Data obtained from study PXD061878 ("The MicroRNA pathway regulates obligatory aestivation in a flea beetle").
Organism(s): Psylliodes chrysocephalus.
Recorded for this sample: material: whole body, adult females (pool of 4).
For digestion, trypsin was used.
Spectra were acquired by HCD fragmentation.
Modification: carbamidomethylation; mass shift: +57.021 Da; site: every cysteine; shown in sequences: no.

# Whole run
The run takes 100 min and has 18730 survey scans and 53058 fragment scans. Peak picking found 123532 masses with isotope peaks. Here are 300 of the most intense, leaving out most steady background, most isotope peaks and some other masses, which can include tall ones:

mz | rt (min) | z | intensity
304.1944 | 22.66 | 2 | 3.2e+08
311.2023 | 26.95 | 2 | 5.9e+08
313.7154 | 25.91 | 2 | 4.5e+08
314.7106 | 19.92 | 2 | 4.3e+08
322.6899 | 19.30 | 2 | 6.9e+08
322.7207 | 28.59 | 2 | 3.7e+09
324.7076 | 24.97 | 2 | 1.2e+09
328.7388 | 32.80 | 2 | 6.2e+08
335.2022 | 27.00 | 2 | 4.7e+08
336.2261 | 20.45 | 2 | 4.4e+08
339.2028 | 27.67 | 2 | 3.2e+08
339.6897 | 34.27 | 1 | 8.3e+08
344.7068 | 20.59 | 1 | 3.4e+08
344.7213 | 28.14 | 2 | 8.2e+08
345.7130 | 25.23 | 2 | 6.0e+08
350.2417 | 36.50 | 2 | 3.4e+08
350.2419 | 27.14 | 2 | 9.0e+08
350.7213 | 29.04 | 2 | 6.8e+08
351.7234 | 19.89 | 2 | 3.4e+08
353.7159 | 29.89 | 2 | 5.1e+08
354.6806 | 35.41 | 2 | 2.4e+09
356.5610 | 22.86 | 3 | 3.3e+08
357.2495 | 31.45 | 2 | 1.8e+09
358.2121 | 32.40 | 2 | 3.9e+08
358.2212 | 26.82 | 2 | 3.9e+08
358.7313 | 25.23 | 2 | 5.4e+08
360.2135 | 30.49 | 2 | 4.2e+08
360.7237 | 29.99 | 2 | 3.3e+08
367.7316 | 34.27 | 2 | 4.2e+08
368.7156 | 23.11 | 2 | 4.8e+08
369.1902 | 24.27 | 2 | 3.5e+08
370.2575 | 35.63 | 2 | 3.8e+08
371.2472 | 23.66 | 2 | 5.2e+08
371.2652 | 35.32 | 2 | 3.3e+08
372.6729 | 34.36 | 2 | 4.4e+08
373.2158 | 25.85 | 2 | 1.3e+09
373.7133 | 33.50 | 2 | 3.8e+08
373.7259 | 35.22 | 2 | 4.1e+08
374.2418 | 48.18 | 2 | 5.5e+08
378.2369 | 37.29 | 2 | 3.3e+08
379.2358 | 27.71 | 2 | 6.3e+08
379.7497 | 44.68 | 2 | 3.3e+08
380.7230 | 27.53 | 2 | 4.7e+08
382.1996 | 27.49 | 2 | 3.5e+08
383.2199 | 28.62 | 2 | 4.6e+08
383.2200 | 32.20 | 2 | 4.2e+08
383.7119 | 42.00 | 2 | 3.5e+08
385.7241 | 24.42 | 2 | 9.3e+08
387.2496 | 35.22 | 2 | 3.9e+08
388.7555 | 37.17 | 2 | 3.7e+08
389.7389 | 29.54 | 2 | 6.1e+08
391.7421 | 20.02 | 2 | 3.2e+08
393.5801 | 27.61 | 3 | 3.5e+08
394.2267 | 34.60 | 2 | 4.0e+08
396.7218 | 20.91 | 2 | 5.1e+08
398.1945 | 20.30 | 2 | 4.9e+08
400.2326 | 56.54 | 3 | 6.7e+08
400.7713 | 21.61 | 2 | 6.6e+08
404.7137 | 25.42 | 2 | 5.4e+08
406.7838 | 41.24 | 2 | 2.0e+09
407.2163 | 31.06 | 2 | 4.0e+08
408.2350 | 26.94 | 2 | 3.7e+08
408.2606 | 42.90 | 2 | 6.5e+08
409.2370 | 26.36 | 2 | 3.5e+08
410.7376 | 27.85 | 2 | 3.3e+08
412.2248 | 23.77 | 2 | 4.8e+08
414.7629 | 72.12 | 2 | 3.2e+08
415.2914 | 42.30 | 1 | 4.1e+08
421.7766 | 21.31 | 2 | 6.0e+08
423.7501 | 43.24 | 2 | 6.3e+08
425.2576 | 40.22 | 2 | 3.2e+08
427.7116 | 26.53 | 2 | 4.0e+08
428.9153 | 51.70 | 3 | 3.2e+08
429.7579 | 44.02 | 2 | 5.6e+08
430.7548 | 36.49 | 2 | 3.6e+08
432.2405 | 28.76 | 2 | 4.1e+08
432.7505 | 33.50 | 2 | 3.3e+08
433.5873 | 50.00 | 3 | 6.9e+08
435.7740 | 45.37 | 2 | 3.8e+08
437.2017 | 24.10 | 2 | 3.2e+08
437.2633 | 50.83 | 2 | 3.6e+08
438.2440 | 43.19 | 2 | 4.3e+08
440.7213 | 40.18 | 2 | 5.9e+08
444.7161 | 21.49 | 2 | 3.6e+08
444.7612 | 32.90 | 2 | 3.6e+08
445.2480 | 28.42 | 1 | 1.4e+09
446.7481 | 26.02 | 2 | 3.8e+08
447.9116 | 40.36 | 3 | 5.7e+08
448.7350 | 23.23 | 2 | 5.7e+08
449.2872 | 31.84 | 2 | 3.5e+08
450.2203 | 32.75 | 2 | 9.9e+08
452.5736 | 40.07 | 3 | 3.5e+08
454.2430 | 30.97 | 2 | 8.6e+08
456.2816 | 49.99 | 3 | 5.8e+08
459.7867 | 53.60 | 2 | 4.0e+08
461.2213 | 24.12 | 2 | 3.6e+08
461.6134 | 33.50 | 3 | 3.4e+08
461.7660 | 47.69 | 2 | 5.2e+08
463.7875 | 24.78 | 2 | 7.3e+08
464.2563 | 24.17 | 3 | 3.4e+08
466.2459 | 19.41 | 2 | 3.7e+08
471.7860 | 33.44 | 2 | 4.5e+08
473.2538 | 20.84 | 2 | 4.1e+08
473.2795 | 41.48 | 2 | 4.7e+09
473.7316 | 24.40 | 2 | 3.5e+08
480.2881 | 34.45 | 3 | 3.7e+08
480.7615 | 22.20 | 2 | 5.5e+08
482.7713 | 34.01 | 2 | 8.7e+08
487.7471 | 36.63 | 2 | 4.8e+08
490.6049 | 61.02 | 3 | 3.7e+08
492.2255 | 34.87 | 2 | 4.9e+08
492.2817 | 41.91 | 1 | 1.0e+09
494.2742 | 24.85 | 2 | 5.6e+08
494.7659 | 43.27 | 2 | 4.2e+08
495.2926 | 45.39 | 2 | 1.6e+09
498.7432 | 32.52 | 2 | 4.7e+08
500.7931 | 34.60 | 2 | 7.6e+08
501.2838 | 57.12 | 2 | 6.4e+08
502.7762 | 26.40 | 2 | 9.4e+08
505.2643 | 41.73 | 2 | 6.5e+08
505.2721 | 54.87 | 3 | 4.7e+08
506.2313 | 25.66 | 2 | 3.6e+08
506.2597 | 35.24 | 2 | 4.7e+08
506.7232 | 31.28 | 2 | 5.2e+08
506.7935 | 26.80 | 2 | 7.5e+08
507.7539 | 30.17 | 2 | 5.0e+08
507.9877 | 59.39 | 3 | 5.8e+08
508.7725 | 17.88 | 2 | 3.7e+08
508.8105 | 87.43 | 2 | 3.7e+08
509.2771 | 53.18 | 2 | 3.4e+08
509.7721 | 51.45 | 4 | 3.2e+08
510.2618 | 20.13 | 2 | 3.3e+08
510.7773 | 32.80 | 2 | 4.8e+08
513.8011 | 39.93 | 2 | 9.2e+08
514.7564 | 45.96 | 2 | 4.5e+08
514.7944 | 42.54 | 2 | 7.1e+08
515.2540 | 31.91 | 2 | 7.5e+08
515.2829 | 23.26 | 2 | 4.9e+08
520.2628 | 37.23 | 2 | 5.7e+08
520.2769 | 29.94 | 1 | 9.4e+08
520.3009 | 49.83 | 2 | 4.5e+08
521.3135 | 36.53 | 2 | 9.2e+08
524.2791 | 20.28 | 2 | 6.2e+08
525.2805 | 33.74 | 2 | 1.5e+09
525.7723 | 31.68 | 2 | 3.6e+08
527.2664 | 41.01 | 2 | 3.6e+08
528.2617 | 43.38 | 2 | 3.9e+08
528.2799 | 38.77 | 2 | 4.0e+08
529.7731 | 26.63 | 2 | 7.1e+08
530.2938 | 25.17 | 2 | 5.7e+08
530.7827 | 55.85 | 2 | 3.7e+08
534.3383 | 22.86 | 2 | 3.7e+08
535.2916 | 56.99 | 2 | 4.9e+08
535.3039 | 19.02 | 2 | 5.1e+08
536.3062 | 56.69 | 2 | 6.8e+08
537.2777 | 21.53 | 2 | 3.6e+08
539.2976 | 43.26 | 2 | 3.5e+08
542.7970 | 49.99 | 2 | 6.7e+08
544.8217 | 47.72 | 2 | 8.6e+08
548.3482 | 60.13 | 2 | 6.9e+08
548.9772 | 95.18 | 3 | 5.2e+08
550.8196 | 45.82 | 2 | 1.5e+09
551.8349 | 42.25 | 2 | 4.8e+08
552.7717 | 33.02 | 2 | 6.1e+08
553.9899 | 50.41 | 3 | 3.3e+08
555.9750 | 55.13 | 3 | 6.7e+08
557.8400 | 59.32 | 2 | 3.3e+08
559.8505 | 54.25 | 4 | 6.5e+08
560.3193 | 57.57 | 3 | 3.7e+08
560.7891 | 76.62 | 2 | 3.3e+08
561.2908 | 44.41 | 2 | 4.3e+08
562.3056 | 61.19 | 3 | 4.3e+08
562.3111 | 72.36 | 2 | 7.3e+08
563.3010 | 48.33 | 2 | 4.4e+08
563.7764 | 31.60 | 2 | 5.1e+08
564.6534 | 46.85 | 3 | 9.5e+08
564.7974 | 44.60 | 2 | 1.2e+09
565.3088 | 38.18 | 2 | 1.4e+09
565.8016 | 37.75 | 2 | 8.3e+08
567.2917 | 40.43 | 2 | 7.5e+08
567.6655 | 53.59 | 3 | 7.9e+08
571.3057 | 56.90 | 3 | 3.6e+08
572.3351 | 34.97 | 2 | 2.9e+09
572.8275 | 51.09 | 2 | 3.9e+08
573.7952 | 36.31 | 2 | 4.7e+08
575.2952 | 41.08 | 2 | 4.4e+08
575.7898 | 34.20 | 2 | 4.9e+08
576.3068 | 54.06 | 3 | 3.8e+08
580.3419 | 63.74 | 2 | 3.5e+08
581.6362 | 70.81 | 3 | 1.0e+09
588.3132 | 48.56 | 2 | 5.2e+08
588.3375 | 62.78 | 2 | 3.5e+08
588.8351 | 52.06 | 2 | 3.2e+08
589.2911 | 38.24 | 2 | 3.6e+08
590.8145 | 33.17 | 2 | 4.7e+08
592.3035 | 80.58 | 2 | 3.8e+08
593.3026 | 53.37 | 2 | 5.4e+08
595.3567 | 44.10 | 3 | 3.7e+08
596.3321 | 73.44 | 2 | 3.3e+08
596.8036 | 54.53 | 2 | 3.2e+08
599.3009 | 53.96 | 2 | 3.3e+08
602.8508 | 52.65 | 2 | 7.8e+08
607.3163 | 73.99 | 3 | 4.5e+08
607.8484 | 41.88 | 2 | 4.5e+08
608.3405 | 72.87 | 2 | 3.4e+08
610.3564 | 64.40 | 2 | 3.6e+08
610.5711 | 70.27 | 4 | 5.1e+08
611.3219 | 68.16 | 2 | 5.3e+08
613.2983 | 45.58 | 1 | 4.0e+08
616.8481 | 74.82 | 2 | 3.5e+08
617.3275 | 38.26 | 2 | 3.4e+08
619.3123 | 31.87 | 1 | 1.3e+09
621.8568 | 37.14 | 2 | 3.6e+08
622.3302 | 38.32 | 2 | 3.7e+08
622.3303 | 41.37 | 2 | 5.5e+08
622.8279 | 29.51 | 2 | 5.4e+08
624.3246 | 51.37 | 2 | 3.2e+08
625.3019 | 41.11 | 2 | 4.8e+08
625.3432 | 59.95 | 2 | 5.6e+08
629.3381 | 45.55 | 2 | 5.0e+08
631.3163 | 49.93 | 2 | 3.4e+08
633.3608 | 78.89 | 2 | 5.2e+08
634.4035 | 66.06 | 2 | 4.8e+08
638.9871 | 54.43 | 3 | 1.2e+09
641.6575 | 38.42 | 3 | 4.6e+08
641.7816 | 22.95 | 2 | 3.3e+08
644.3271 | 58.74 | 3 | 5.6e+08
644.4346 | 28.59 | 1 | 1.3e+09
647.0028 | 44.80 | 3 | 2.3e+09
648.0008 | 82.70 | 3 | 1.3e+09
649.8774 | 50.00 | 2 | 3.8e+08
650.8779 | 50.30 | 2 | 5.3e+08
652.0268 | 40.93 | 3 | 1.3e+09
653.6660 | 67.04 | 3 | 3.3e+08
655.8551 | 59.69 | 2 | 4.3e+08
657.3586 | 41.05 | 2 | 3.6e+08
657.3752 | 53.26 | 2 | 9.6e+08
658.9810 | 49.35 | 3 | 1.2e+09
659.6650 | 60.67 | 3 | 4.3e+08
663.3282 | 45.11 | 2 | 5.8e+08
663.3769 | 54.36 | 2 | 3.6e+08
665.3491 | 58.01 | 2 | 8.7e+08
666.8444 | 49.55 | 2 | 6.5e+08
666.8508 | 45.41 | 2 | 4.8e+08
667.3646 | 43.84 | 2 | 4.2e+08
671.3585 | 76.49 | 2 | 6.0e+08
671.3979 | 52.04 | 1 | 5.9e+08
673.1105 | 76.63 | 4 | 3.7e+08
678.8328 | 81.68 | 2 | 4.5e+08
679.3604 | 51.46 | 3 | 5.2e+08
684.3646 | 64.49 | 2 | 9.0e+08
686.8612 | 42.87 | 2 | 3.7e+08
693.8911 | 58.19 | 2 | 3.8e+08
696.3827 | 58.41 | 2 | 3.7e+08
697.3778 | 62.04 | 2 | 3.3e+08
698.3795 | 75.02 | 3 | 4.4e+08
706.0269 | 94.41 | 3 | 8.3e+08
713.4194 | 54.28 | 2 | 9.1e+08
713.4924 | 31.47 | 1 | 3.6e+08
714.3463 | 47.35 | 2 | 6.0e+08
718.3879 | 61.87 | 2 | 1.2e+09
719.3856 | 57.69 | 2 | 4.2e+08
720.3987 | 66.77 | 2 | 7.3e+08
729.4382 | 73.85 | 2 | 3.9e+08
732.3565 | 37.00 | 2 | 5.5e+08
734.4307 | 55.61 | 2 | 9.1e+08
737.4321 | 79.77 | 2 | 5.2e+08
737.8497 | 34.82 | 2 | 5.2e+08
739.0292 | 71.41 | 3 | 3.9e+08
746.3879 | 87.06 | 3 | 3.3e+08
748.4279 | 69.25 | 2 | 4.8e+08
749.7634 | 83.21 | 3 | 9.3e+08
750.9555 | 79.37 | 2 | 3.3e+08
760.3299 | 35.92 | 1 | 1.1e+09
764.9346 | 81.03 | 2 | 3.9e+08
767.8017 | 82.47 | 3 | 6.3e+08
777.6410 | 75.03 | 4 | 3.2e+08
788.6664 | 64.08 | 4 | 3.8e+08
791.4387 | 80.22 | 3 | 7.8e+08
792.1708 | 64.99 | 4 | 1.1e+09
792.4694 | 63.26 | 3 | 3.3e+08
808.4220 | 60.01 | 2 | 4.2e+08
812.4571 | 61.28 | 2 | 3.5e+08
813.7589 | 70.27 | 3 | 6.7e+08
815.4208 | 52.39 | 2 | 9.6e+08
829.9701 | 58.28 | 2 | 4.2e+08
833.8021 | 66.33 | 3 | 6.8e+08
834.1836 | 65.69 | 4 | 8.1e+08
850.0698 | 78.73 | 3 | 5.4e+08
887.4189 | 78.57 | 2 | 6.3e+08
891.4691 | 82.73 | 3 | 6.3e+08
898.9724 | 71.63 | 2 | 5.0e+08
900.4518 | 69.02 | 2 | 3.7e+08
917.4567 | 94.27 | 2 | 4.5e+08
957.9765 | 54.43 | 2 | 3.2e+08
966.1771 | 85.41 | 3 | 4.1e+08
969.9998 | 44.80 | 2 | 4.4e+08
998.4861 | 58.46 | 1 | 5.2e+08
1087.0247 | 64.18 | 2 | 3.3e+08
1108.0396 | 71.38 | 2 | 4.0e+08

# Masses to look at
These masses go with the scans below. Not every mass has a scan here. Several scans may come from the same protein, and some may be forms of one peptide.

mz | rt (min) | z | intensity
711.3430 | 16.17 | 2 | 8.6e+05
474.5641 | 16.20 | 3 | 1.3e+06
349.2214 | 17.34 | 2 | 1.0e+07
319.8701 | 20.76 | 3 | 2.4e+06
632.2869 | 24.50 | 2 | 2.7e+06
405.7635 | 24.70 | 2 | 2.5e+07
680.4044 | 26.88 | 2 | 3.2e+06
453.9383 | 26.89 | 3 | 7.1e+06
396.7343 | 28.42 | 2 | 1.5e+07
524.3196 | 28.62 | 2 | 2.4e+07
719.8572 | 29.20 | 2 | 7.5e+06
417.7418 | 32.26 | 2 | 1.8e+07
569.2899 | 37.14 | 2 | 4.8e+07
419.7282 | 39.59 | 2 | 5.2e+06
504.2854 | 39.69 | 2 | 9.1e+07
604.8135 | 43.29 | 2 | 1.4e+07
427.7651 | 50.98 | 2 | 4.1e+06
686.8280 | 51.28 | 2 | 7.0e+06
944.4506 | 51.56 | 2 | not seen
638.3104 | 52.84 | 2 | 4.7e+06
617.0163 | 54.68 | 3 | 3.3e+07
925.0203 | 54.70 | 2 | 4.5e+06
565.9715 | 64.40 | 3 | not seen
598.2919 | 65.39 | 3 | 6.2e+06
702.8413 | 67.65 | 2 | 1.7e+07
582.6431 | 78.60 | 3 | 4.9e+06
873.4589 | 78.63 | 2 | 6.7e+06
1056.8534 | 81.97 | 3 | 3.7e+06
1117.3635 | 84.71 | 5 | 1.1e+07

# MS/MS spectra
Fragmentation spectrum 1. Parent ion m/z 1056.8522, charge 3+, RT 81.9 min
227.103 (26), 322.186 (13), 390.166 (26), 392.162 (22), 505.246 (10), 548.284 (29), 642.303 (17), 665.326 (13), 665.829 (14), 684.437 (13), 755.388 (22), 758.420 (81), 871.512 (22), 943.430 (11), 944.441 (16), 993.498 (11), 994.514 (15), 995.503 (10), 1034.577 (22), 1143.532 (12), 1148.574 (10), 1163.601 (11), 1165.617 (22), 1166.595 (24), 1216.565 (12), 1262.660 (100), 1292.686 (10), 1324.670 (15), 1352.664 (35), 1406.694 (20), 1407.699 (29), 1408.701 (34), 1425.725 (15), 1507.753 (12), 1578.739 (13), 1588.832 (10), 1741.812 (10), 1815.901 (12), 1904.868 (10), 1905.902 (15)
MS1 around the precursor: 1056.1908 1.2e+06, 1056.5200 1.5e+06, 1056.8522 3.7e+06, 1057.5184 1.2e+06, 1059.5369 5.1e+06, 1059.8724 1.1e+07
Assigned peaks: y2 +FR (322.19), y4 +PE (548.28), y6 +PI (758.42), y7 +L (871.51), y8 +Y (1034.58), y9 +M (1165.62), y10 +P (1262.66), y11 +Y (1425.73), b10 (1166.60), b11 +W (1352.66), b13 +PE (1578.74), b14 +Y (1741.81), b15 +Y (1904.87), y11-H2O (1407.70), y11-NH3 (1408.70), b10-H2O (1148.57), b15-NH3++ (944.44), a11 (1324.67), int(PE) (227.10), int(PEY) (390.17), int(YPM) (392.16), int(PMYL) (505.25)
Ranked matches:
1. ITRPLDYYGSWPEYYPMYLPIPEFR via the M+2 peak | very likely, 90%

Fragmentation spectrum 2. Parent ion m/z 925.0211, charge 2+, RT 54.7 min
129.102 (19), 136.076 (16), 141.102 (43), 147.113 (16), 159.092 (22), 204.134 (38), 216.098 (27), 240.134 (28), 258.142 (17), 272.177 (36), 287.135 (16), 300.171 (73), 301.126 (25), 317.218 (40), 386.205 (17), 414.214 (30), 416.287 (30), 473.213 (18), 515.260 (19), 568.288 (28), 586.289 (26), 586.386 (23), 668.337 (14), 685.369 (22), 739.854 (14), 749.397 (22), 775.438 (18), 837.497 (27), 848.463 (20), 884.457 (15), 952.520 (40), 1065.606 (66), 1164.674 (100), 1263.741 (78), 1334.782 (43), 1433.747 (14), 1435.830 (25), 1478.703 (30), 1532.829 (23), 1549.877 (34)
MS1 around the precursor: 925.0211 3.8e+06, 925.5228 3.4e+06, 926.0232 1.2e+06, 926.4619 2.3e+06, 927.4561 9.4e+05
Assigned peaks: y1 +K (147.11), y2 +G (204.13), y3 +L (317.22), y4 +V (416.29), y6 +GI (586.39), y8 +NH (837.50), y9 +D (952.52), y10 +I (1065.61), y11 +V (1164.67), y12 +V (1263.74), y13 +A (1334.78), y14 +T (1435.83), y15 +N (1549.88), y15++ (775.44), b2 +IW (300.17), b3 +N (414.21), b4 +T (515.26), b6 +AV (685.37), b13 (1433.75), b14 +V (1532.83), y1-H2O (129.10), b5-H2O (568.29), b6-NH3 (668.34), a2 (272.18), int(NT) (216.10), int(NTA) (287.14), int(NTAV) (386.21), int(WNTA) (473.21), Imm-W (159.09)
Ranked matches:
1. IWNTAVVIDNHGIVLGK | near certain, 99%

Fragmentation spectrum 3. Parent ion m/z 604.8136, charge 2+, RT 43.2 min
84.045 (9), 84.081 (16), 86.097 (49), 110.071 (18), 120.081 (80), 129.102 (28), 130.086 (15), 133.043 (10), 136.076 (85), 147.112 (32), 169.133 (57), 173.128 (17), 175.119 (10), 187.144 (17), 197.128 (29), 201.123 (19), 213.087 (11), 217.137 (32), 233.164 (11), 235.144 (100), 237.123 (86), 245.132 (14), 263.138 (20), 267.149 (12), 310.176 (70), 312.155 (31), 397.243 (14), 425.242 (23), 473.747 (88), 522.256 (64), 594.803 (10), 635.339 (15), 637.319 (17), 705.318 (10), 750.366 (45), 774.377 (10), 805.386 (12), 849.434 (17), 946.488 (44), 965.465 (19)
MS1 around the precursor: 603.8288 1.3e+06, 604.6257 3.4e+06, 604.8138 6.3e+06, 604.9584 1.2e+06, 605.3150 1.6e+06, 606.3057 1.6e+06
Assigned peaks: y1 +K (147.11), y2 +Y (310.18), y4 +PD (522.26), y5 +I (635.34), y6 +D (750.37), y7 +V (849.43), y8 +P (946.49), y8++ (473.75), b2 +YV (263.14), y1-H2O (129.10), y1-NH3 (130.09), a2 (235.14), int(VP-CO) (169.13), int(VP) (197.13), int(PD) (213.09), int(PVD) (312.16), int(PVDI) (425.24), int(PVDIPD) (637.32), Imm-K-NH3 (84.08), Imm-L/I (86.10), Imm-Y (136.08)
Ranked matches:
1. YVPVDIPDYK | near certain, 99%

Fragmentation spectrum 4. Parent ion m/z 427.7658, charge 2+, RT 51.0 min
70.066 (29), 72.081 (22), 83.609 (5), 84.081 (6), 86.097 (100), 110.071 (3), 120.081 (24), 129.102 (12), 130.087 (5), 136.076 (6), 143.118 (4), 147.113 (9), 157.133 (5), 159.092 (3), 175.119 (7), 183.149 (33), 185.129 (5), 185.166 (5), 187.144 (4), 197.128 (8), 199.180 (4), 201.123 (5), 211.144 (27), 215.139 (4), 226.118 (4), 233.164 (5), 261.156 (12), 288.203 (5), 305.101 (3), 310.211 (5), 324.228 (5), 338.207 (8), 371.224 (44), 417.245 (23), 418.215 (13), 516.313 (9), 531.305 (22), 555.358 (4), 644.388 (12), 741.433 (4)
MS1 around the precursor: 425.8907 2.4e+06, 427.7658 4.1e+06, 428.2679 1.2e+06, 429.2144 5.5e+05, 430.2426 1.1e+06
Assigned peaks: y1 +R (175.12), y4 +IGW (531.31), y5 +L (644.39), y6 +P (741.43), y6++ (371.22), b2 +LP (211.14), b3 +L (324.23), a2 (183.15), Imm-P (70.07), Imm-L/I (86.10), Imm-W (159.09)
Ranked matches:
1. LPLIGWR | very likely, 85%

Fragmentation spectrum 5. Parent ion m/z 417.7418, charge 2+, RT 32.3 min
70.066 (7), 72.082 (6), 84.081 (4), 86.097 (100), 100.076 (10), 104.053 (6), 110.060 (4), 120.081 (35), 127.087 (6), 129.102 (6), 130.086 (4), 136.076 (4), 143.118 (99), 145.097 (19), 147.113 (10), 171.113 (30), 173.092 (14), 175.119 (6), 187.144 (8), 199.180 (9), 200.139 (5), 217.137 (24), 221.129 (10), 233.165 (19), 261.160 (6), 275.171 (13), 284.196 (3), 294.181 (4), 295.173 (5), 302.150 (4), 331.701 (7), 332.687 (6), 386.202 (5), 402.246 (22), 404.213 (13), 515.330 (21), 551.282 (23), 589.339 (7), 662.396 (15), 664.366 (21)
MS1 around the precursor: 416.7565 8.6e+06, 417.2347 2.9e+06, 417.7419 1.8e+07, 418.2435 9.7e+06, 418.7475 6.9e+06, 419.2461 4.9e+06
Assigned peaks: y1 +K (147.11), y2 +Q (275.17), y3 +Q[Deamidated] (404.21), y4 +F (551.28), y5 +L (664.37), y5++ (332.69), b2 +VA (171.11), b3 +L (284.20), y1-H2O (129.10), y1-NH3 (130.09), y3-H2O (386.20), a2 (143.12), int(LF-CO) (233.17), int(LF) (261.16), Imm-V (72.08), Imm-K-NH3 (84.08), Imm-L/I (86.10), Imm-F (120.08)
Ranked matches:
1. VALFQ[Deamidated]QK | very likely, 95%

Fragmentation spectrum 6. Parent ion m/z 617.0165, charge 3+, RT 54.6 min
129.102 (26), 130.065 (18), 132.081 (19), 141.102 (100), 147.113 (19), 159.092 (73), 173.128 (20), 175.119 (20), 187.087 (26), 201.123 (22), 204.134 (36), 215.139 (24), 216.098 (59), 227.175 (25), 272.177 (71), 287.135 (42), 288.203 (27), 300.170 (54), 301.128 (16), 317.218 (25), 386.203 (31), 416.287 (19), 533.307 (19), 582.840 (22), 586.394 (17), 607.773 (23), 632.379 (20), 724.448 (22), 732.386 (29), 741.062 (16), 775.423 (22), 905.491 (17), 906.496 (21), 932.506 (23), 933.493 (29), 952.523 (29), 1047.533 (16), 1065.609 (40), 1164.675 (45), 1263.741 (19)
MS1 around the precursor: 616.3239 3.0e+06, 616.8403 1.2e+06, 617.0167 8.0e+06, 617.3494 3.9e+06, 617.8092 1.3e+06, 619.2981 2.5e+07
Same neutral mass as scan 2, in a different charge state and at about the same time. Recurring here: scan 2's y2, y3, y4, y6, y9, y10, y11 and y12.
Assigned peaks: y1 +K (147.11), y2 +G (204.13), y3 +L (317.22), y4 +V (416.29), y6 +GI (586.39), y9 +DNH (952.52), y10 +I (1065.61), y10++ (533.31), y11 +V (1164.68), y11++ (582.84), y12 +V (1263.74), y12++ (632.38), b2 +IW (300.17), y1-H2O (129.10), a2 (272.18), int(NT) (216.10), int(NTA) (287.14), int(WN) (301.13), int(NTAV) (386.20), Imm-W (159.09)
Ranked matches:
1. IWNTAVVIDNHGIVLGK | near certain, 99%

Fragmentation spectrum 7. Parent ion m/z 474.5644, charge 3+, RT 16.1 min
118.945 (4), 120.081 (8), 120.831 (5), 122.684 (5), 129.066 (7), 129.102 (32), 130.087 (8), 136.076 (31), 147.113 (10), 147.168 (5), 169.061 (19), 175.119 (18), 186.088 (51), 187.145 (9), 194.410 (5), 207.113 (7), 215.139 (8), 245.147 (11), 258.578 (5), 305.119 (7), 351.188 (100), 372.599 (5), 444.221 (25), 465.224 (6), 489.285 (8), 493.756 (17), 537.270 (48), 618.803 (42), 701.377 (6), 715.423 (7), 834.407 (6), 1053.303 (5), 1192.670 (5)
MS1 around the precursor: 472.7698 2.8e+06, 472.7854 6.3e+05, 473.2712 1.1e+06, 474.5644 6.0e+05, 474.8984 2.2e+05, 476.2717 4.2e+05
Assigned peaks: y1 +R (175.12), y4 +GTR (489.29), y4++ (245.15), y6 +PD (701.38), y6++ (351.19), y8++ +AD (444.22), y9++ +V (493.76), y10++ +S (537.27), y11++ +Y (618.80), b2 +GQ (186.09), b2-NH3 (169.06), Imm-Y (136.08)
Ranked matches:
1. GQYSVADPDGTRR | near certain, 99%

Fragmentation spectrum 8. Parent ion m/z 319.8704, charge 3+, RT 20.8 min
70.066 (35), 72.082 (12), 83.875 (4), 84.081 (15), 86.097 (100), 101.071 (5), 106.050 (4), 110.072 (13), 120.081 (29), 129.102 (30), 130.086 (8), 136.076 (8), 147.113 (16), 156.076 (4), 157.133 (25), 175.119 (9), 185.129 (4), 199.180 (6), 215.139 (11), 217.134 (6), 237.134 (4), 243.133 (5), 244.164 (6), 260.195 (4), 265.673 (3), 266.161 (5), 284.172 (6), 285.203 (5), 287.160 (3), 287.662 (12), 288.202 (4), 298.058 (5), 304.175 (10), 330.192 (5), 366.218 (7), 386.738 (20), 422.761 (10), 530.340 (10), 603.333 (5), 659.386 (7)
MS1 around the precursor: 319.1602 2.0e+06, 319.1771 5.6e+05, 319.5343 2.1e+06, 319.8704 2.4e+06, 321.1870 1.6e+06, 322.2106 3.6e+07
Assigned peaks: y1 +R (175.12), y4 +NLK (530.34), y4++ (265.67), y5 +E (659.39), y5++ (330.19), y6++ +L (386.74), b2 +AI (185.13), y2-H2O (285.20), a2 (157.13), Imm-K-NH3 (84.08), Imm-L/I (86.10)
Ranked matches:
1. AILENLKR via the M+1 peak | toss-up, 45%

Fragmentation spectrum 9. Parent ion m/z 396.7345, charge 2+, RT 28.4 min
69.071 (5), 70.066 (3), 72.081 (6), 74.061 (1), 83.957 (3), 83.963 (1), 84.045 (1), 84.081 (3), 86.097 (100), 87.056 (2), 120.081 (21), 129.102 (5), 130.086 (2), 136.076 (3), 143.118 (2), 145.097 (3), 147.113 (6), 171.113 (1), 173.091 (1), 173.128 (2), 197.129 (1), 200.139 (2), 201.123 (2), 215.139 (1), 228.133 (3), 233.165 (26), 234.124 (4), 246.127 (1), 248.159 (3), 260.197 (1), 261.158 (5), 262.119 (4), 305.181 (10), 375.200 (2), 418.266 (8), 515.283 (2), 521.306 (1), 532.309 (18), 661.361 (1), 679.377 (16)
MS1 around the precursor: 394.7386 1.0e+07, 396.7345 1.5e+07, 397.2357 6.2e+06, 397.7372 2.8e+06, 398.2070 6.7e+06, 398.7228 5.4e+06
Assigned peaks: y1 +K (147.11), y2 +T (248.16), y3 +G (305.18), y4 +L (418.27), y5 +N (532.31), y6 +F (679.38), b2 +IF (261.16), b3 +N (375.20), y1-H2O (129.10), y1-NH3 (130.09), y4-NH3++ (201.12), y5-NH3 (515.28), y6-H2O (661.36), a2 (233.17), int(LG-CO) (143.12), int(LG) (171.11), int(NL-CO) (200.14), int(NL) (228.13), int(FN-CO) (234.12), int(FN) (262.12), Imm-T (74.06), Imm-K-NH3 (84.08), Imm-L/I (86.10), Imm-N (87.06), Imm-F (120.08)
Ranked matches:
1. IFNLGTK | near certain, 99%

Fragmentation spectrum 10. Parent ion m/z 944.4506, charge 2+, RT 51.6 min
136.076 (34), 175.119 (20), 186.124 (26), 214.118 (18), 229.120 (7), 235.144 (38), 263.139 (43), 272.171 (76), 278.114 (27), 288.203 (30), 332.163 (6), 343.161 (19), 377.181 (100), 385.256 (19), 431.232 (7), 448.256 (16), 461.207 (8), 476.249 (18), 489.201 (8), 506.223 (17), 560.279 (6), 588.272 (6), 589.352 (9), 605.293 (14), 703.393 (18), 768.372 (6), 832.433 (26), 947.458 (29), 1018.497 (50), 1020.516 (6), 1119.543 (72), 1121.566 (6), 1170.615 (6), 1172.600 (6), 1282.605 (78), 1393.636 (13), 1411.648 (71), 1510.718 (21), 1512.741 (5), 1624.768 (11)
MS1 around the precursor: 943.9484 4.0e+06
Assigned peaks: y1 +R (175.12), y2 +P (272.17), y3 +I (385.26), y5 +GF (589.35), y6 +N (703.39), y7 +E (832.43), y8 +D (947.46), y9 +A (1018.50), y10 +T (1119.54), y10++ (560.28), y11 +Y (1282.61), y12 +E (1411.65), y13 +V (1510.72), y14 +N (1624.77), b2 +VY (263.14), b3 +N (377.18), b4 +V (476.25), b5 +E (605.29), y12-H2O (1393.64), b5-NH3 (588.27), a2 (235.14), a4 (448.26), int(NV-CO) (186.12), int(NV) (214.12), int(VE) (229.12), int(YN) (278.11), int(NVE) (343.16), int(YNVE) (506.22), Imm-Y (136.08)
Ranked matches:
1. VYNVEYTADENGFIPR via the M+1 peak | near certain, 99%

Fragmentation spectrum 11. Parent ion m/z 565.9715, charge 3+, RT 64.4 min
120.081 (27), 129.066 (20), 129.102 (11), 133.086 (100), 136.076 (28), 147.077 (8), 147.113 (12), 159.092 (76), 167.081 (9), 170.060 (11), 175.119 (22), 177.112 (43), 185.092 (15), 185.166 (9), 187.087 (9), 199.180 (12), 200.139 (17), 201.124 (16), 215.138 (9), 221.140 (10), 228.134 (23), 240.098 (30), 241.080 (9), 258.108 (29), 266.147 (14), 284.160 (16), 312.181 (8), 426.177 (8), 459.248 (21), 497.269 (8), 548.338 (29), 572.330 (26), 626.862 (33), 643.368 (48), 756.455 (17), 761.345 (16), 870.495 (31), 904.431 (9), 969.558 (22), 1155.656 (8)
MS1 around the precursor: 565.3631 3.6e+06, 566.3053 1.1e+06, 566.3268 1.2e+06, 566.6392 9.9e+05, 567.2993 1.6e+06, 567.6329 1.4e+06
Assigned peaks: y1 +R (175.12), y2 +H (312.18), y3 +F (459.25), y4 +I (572.33), y5 +A (643.37), y6 +I (756.46), y7 +N (870.50), y8 +V (969.56), y10 +SV (1155.66), y11++ +P (626.86), b2 +EQ (258.11), b2-H2O (240.10), b2-NH3 (241.08), b3-H2O (426.18), int(PS-H2O) (167.08), int(PS) (185.09), int(NI-CO) (200.14), int(NI) (228.13), int(PSV-H2O) (266.15), int(PSV) (284.16), int(PSVVN) (497.27), Imm-F (120.08), Imm-W (159.09)
Ranked matches:
1. EQWPSVVNIAIFHR | near certain, 99%

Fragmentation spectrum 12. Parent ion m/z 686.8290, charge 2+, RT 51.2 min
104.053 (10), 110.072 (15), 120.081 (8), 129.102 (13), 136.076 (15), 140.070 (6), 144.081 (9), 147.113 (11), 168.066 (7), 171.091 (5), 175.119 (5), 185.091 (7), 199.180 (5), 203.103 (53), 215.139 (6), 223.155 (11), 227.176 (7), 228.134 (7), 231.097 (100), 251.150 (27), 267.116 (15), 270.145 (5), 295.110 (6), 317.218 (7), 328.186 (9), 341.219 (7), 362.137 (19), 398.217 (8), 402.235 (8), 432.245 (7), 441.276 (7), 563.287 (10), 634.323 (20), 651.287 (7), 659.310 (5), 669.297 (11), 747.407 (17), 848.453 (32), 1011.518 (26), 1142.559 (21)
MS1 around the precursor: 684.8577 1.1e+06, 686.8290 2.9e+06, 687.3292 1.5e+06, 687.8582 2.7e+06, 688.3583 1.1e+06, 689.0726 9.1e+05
Assigned peaks: y1 +K (147.11), y3 +AV (317.22), y4 +D (432.25), y5 +M (563.29), y6 +A (634.32), y7 +L (747.41), y8 +T (848.45), y9 +Y (1011.52), y10 +M (1142.56), b2 +TE (231.10), b3 +M (362.14), y1-H2O (129.10), a2 (203.10), int(TL) (215.14), int(MY-CO) (267.12), int(MY) (295.11), Imm-M (104.05), Imm-Y (136.08)
Ranked matches:
1. TEMYTLAMDAVK | near certain, 99%

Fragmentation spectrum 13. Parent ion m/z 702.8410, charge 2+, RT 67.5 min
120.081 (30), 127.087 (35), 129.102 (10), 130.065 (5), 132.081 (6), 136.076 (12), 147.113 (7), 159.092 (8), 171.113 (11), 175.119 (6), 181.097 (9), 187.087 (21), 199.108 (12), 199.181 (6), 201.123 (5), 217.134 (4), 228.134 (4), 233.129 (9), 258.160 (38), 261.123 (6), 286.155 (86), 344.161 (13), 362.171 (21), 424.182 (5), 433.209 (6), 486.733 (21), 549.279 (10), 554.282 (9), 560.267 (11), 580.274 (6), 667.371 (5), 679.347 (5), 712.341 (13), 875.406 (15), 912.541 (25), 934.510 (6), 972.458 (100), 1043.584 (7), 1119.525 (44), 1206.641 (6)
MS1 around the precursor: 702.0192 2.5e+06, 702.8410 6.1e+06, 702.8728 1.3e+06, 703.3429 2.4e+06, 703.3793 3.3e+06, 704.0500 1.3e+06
Assigned peaks: y1 +R (175.12), y4 +WST (549.28), y5 +Y (712.34), y6 +Y (875.41), y7 +P (972.46), y7++ (486.73), y8 +F (1119.53), y8++ (560.27), b2 +VW (286.16), a2 (258.16), int(PY-CO) (233.13), int(PY) (261.12), Imm-F (120.08), Imm-Y (136.08), Imm-W (159.09)
Ranked matches:
1. VWFPYYWSTR | near certain, 99%

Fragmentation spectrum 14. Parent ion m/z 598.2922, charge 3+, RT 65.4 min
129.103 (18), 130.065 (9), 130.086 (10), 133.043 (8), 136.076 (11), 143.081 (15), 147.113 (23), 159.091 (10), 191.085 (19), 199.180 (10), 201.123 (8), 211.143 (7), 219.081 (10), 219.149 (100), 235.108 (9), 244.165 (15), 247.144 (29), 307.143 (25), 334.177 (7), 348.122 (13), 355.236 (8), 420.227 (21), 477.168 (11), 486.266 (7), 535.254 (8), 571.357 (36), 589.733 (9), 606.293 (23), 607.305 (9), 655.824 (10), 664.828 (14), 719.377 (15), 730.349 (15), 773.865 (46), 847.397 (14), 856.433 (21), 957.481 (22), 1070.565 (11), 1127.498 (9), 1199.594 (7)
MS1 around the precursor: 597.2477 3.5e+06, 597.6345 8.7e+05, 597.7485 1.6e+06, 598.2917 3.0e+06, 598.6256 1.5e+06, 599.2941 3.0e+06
Assigned peaks: y1 +K (147.11), y2 +C (307.14), y3 +L (420.23), y4 +D (535.25), y5 +A (606.29), y6 +I (719.38), y7 +H (856.43), y8 +T (957.48), y9 +L (1070.57), y11++ +EE (664.83), y12++ +M (730.35), y13++ +S (773.87), y14++ +F (847.40), b2 +VF (247.14), b3 +S (334.18), y1-H2O (129.10), y1-NH3 (130.09), y11-H2O++ (655.82), a2 (219.15), int(SM-CO) (191.09), int(SM) (219.08), int(FS) (235.11), int(SME) (348.12), int(SMEE) (477.17), Imm-C(cam) (133.04)
Ranked matches:
1. VFSMEELTHIADLCK | near certain, 99%

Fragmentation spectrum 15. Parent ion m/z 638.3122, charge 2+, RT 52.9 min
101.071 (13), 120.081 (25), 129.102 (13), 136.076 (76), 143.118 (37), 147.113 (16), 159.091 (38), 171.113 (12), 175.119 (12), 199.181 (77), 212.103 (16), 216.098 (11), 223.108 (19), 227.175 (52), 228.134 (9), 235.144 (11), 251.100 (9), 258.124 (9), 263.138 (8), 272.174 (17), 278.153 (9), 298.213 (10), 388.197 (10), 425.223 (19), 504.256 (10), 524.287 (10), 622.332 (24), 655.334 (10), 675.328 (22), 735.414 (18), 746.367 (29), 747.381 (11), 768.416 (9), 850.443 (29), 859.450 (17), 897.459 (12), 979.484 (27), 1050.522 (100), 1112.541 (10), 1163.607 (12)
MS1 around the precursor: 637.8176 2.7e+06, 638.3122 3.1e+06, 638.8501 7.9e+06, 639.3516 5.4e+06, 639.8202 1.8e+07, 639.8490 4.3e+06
Assigned peaks: y1 +K (147.11), y2 +M (278.15), y3 +F (425.22), y4 +V (524.29), y5 +M (655.33), y6 +L (768.42), y7 +E (897.46), y9 +SQ (1112.54), b2 +YS (251.10), y1-H2O (129.10), y8-H2O++ (504.26), a2 (223.11), Imm-Q (101.07), Imm-F (120.08), Imm-Y (136.08)
Ranked matches:
1. YSQELMVFMK | near certain, 99%
Likely co-fragmented peptide: ILAEDIYNAVR/2 at m/z 638.85, with y1 (175.12), b2 (227.18), b3 (298.21), y5 (622.33), y6 (735.41), y7 (850.44), y8 (979.48), y9 (1050.52), y10 (1163.61)

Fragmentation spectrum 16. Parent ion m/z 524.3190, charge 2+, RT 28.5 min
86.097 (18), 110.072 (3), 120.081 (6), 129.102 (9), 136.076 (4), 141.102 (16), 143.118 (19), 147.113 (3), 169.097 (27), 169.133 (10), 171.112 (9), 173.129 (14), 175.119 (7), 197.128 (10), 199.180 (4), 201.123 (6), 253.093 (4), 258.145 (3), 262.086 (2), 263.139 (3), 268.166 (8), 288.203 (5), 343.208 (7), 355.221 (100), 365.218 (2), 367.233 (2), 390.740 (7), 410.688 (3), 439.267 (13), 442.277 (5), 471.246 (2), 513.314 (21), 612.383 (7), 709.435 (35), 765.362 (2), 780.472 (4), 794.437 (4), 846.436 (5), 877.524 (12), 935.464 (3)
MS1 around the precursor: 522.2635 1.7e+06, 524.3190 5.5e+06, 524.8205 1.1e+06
Assigned peaks: y1 +R (175.12), y3 +PA (343.21), y4 +V (442.28), y5 +A (513.31), y6 +V (612.38), y7 +P (709.44), y7++ (355.22), y8 +A (780.47), y8++ (390.74), y9 +P (877.52), y9++ (439.27), b2 +AV (171.11), b3 +P (268.17), a2 (143.12), int(PA-CO) (141.10), int(PA) (169.10), int(VP-CO) (169.13), int(VP) (197.13), int(VPAP) (365.22), int(PVAV) (367.23)
Ranked matches:
1. AVPAPVAVPAR | near certain, 99%

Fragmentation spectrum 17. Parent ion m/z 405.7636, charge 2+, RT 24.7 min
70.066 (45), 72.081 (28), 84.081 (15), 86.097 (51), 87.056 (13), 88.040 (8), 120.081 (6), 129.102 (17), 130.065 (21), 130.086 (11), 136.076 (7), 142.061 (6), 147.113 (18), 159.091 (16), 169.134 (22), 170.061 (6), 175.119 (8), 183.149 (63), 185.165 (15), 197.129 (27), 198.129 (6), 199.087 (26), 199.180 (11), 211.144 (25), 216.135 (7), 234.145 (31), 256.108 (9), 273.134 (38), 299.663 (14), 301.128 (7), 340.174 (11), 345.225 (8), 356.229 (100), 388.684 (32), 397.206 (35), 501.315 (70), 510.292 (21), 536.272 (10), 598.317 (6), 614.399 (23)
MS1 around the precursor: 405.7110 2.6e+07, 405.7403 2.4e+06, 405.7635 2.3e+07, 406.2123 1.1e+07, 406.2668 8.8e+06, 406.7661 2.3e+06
Assigned peaks: y1 +R (175.12), y3 +VA (345.23), y5 +GV (501.32), y6 +I (614.40), y7++ +P (356.23), b2 +VP (197.13), a2 (169.13), int(PI-CO) (183.15), int(PI) (211.14), Imm-P (70.07), Imm-V (72.08), Imm-L/I (86.10)
Ranked matches:
1. VPIGVVAR | near certain, 99%

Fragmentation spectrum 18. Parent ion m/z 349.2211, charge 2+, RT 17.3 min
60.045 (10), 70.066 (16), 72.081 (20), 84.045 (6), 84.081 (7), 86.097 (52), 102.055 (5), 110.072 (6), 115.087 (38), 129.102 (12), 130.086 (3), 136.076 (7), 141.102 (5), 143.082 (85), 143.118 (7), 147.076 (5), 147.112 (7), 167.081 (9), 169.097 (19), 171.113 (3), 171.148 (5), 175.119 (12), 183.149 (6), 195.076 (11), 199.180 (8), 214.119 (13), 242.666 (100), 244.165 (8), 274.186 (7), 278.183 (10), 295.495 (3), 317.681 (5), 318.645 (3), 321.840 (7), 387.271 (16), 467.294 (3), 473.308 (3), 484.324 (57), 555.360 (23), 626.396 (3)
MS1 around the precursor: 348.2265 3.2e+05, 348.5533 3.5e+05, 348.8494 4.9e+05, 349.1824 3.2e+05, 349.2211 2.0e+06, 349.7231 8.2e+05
Assigned peaks: y1 +R (175.12), y2 +V (274.19), y3 +L (387.27), y4 +P (484.32), y4++ (242.67), y5 +A (555.36), y5++ (278.18), y6 +A (626.40), b2 +AA (143.08), b3 +A (214.12), y4-NH3 (467.29), a2 (115.09), int(AP-CO) (141.10), int(AP) (169.10), Imm-P (70.07), Imm-V (72.08), Imm-L/I (86.10)
Ranked matches:
1. AAAPLVR | near certain, 99%

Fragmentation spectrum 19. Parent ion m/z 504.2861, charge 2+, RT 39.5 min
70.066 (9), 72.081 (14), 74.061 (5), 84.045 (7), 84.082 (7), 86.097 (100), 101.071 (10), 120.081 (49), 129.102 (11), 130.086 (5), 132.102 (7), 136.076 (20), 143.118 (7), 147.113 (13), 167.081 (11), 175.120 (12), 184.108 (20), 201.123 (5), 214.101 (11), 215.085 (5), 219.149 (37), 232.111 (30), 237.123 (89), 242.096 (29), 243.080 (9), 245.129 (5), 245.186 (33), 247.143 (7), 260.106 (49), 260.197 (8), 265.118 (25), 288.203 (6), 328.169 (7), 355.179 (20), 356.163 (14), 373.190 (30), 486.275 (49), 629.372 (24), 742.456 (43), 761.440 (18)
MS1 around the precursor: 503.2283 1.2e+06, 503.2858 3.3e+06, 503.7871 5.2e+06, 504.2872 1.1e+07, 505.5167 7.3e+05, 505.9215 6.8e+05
Assigned peaks: y1 +R (175.12), y2 +L (288.20), y5 +NNL (629.37), y6 +L (742.46), b2 +TY (265.12), a1 (74.06), a2 (237.12), Imm-L/I (86.10), Imm-Y (136.08)
Ranked matches:
1. TYLNNLLR via the M+1 peak | very likely, 90%

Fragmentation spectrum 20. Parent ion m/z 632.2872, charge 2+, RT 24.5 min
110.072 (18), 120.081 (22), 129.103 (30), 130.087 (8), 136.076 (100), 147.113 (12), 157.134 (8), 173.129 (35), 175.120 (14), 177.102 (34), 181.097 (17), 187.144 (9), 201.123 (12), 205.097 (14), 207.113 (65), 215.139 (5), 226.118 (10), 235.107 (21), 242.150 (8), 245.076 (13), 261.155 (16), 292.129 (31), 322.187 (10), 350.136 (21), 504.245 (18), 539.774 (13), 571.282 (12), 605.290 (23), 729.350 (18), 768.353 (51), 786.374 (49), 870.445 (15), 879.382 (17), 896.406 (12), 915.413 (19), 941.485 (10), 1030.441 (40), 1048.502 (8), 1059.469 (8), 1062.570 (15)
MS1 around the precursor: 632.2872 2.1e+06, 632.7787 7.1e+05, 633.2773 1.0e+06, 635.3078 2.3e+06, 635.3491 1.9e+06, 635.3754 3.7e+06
Assigned peaks: y1 +K (147.11), y2 +N (261.16), y5 +GAD (504.25), y6 +T (605.29), y7 +Y (768.35), y8 +Q (896.41), y9 +Y (1059.47), b2 +GF (205.10), y1-H2O (129.10), y1-NH3 (130.09), y8-NH3 (879.38), a2 (177.10), Imm-F (120.08), Imm-Y (136.08)
Ranked matches:
1. GFYQYTGADNK | near certain, 99%

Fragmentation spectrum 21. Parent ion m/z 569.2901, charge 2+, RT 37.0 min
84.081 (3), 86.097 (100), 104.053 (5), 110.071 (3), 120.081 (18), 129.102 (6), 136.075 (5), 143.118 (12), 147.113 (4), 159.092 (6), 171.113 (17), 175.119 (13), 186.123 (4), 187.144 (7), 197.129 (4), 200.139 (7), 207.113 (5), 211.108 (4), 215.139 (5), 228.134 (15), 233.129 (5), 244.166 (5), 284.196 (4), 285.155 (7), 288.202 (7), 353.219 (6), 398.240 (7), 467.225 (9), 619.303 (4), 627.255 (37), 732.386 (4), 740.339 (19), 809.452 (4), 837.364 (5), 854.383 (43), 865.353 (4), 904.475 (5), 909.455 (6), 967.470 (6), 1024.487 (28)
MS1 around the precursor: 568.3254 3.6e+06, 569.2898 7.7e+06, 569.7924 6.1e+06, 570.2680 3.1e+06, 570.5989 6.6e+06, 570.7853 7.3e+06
Assigned peaks: y1 +R (175.12), y3 +YE (467.23), y4 +C (627.26), y5 +I (740.34), y6 +N (854.38), y7 +I (967.47), y8 +G (1024.49), b2 +IG (171.11), b3 +I (284.20), b4 +N (398.24), y6-NH3 (837.36), a2 (143.12), int(IN-CO) (200.14), int(IN) (228.13), int(GIN) (285.16), Imm-L/I (86.10), Imm-Y (136.08)
Ranked matches:
1. IGINICYER | near certain, 99%

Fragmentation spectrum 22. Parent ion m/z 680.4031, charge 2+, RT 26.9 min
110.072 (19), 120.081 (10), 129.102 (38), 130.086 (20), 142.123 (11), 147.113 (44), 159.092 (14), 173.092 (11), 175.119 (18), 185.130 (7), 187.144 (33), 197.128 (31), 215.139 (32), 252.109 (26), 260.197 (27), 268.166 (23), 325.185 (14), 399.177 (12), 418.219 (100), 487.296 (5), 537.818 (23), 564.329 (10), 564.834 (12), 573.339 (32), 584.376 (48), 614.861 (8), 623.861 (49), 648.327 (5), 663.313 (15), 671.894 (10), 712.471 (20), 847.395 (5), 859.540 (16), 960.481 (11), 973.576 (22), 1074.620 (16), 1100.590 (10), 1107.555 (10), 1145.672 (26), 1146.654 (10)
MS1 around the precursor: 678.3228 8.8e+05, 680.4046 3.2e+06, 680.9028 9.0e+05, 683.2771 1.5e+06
Assigned peaks: y1 +K (147.11), y2 +I (260.20), y5 +PQV (584.38), y6 +K (712.47), y7 +F (859.54), y8 +N (973.58), y8++ (487.30), y9 +T (1074.62), y9++ (537.82), y10 +A (1145.67), y10++ (573.34), y11++ +T (623.86), b2 +IT (215.14), y1-H2O (129.10), y1-NH3 (130.09), y10-H2O++ (564.33), y11-H2O++ (614.86), b2-H2O (197.13), b3-H2O (268.17), a2 (187.14), precursor-NH3++ (671.89), int(TA) (173.09), int(PQV) (325.19), Imm-F (120.08), y10-H2O++ 13C (564.83)
Ranked matches:
1. ITATNFKPQVIK | near certain, 99%

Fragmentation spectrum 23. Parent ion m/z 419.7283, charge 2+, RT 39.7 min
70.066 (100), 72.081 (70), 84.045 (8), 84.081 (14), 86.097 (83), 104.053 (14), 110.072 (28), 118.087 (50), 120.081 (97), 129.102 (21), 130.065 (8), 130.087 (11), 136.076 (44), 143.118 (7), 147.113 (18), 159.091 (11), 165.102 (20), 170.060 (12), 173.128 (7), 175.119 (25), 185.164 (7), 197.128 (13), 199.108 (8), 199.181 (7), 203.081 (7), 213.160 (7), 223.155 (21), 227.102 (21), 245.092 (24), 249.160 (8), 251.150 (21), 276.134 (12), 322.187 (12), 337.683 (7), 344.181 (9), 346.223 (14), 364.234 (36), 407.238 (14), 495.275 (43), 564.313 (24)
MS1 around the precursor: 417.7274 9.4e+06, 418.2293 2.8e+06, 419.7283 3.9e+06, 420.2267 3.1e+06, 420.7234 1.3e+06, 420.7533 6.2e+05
Assigned peaks: y1 +V (118.09), y3 +PE (344.18), b2 +HI (251.15), b3 +L (364.23), b4 +M (495.28), b3-H2O (346.22), a2 (223.16), int(PE-CO) (199.11), int(PE) (227.10), Imm-P (70.07), Imm-V (72.08), Imm-E-H2O (84.05), Imm-L/I (86.10), Imm-M (104.05), Imm-H (110.07)
Ranked matches:
1. HILMPEV | very likely, 85%

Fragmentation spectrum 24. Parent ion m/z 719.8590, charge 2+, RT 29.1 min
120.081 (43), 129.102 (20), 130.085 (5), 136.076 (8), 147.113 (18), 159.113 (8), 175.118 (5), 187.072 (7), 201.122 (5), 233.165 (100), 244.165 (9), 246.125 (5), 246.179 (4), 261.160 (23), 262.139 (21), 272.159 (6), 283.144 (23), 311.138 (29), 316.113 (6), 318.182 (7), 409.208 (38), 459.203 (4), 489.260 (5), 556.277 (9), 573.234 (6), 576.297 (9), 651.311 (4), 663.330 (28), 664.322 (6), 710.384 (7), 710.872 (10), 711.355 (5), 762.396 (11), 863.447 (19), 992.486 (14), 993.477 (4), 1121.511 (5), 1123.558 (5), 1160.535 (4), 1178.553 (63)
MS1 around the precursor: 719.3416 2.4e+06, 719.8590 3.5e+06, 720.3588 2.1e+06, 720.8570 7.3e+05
Assigned peaks: y1 +K (147.11), y2 +V (246.18), y5 +GGE (489.26), y6 +S (576.30), y7 +S (663.33), y8 +V (762.40), y9 +T (863.45), y10 +E (992.49), y12 +GE (1178.55), b2 +FI (261.16), b3 +G (318.18), y1-H2O (129.10), y1-NH3 (130.09), y12-H2O (1160.54), a2 (233.17), int(GE) (187.07), int(TV) (201.12), int(GEE) (316.11), Imm-F (120.08)
Ranked matches:
1. FIGEETVSSGGEVK | near certain, 99%

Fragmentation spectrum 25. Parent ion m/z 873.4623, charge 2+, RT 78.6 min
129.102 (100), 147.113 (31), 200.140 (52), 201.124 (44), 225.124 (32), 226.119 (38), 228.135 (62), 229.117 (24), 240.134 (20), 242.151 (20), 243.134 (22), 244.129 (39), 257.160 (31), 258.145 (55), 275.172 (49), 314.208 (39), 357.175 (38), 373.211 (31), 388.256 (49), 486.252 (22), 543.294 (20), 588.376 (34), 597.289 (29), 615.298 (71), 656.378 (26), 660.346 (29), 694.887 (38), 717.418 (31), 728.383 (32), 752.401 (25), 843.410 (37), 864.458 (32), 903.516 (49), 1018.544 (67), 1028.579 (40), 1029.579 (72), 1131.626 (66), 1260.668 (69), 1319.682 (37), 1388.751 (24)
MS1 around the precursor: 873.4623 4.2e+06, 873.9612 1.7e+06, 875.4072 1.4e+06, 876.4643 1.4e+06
Assigned peaks: y1 +K (147.11), y2 +Q (275.17), y3 +L (388.26), y5 +SL (588.38), y6 +E (717.42), y8 +SV (903.52), y9 +D (1018.54), y10 +L (1131.63), y11 +E (1260.67), y12++ +K (694.89), y13++ +D (752.40), b2 +[Acetyl]-SL (243.13), b4 +DK (486.25), b5 +E (615.30), b6 +L (728.38), b7 +D (843.41), y1-H2O (129.10), y2-H2O (257.16), y2-NH3 (258.15), b2-H2O (225.12), b5-H2O (597.29), precursor-H2O++ (864.46), int(SL) (201.12), int(LD) (229.12), int(LQ) (242.15), int(DK) (244.13), int(SLL) (314.21)
Ranked matches:
1. [Acetyl]-SLDKELDSVESLLQK | near certain, 99%

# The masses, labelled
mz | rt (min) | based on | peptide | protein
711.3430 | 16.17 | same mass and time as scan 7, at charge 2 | GQYSVADPDGTRR | Larval cuticle protein A2B (A0A9P0D0L5)
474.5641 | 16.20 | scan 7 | GQYSVADPDGTRR | Larval cuticle protein A2B (A0A9P0D0L5)
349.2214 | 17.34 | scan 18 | AAAPLVR | Larval cuticle protein A2B (A0A9P0D0L5)
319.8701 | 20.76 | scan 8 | AILENLKR via the M+1 peak (only a guess) | Larval cuticle protein LCP-30 (A0A9P0CK20), if the peptide is right
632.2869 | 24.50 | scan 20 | GFYQYTGADNK | Larval cuticle protein LCP-30 (A0A9P0CK20)
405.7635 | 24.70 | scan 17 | VPIGVVAR | Larval cuticle protein A2B (A0A9P0D0L5)
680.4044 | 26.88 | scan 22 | ITATNFKPQVIK | CN hydrolase domain-containing protein (A0A9P0G8M2)
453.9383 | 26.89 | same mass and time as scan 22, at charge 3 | ITATNFKPQVIK | CN hydrolase domain-containing protein (A0A9P0G8M2)
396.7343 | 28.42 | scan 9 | IFNLGTK | Larval cuticle protein LCP-30 (A0A9P0CK20)
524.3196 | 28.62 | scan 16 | AVPAPVAVPAR | Larval cuticle protein A2B (A0A9P0D0L5)
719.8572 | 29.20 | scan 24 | FIGEETVSSGGEVK | Inositol-1-monophosphatase (A0A9P0CXH8)
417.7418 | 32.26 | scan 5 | VALFQ[Deamidated]QK | CN hydrolase domain-containing protein (A0A9P0G8M2)
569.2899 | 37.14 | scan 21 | IGINICYER | CN hydrolase domain-containing protein (A0A9P0G8M2)
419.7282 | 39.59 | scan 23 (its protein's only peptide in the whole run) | HILMPEV | Phosphatidate cytidylyltransferase (A0A9P0CYR5) (rests on one peptide)
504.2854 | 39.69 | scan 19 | TYLNNLLR via the M+1 peak | Uncharacterized protein (A0A9P0GGQ3)
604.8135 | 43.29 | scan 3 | YVPVDIPDYK | Uncharacterized protein (A0A9P0GGQ3)
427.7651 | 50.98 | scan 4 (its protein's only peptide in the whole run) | LPLIGWR | Dystroglycan 1 (A0A9P0D8N9) (rests on one peptide)
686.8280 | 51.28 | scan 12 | TEMYTLAMDAVK | CN hydrolase domain-containing protein (A0A9P0G8M2)
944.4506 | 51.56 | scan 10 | VYNVEYTADENGFIPR via the M+1 peak | Larval cuticle protein LCP-30 (A0A9P0CK20)
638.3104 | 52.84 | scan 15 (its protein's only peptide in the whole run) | YSQELMVFMK | Membrane insertase YidC/Oxa/ALB C-terminal domain-containing protein (A0A9P0GEQ6) (rests on one peptide)
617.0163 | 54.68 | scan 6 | IWNTAVVIDNHGIVLGK | CN hydrolase domain-containing protein (A0A9P0G8M2)
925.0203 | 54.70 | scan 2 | IWNTAVVIDNHGIVLGK | CN hydrolase domain-containing protein (A0A9P0G8M2)
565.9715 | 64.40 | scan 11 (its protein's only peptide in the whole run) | EQWPSVVNIAIFHR | Mocs2 (rests on one peptide)
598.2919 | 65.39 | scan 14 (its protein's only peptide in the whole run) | VFSMEELTHIADLCK | Aminotransferase class I/classII large domain-containing protein (A0A9P0CMN2) (rests on one peptide)
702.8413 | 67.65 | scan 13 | VWFPYYWSTR | Uncharacterized protein (A0A9P0GGQ3)
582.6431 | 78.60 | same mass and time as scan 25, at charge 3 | [Acetyl]-SLDKELDSVESLLQK | CN hydrolase domain-containing protein (A0A9P0G8M2)
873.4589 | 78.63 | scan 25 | [Acetyl]-SLDKELDSVESLLQK | CN hydrolase domain-containing protein (A0A9P0G8M2)
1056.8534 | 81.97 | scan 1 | ITRPLDYYGSWPEYYPMYLPIPEFR via the M+2 peak | Uncharacterized protein (A0A9P0GGQ3)
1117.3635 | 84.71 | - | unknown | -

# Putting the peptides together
- Scans 1, 3, 13 and 19: 4 peptides of Uncharacterized protein (PSYICH_LOCUS9591, A0A9P0GGQ3). These scans cover residues 23-65 and 117-126 of its 153 residues.
- Scans 2, 5, 6, 12, 21, 22 and 25: 6 peptides of CN hydrolase domain-containing protein (PSYICH_LOCUS4719, A0A9P0G8M2). These scans cover residues 2-16, 74-80, 94-105, 177-193, 228-236 and 373-384 of its 392 residues.
- Scans 7, 16, 17 and 18: 4 peptides of Larval cuticle protein A2B (PSYICH_LOCUS9737, A0A9P0D0L5). These scans cover residues 83-95 and 114-139 of its 241 residues.
- Scans 9, 10 and 20: 3 peptides of Larval cuticle protein LCP-30 (PSYICH_LOCUS6079, A0A9P0CK20). These scans cover residues 162-168 and 176-202 of its 224 residues. Scan 8 may belong here too.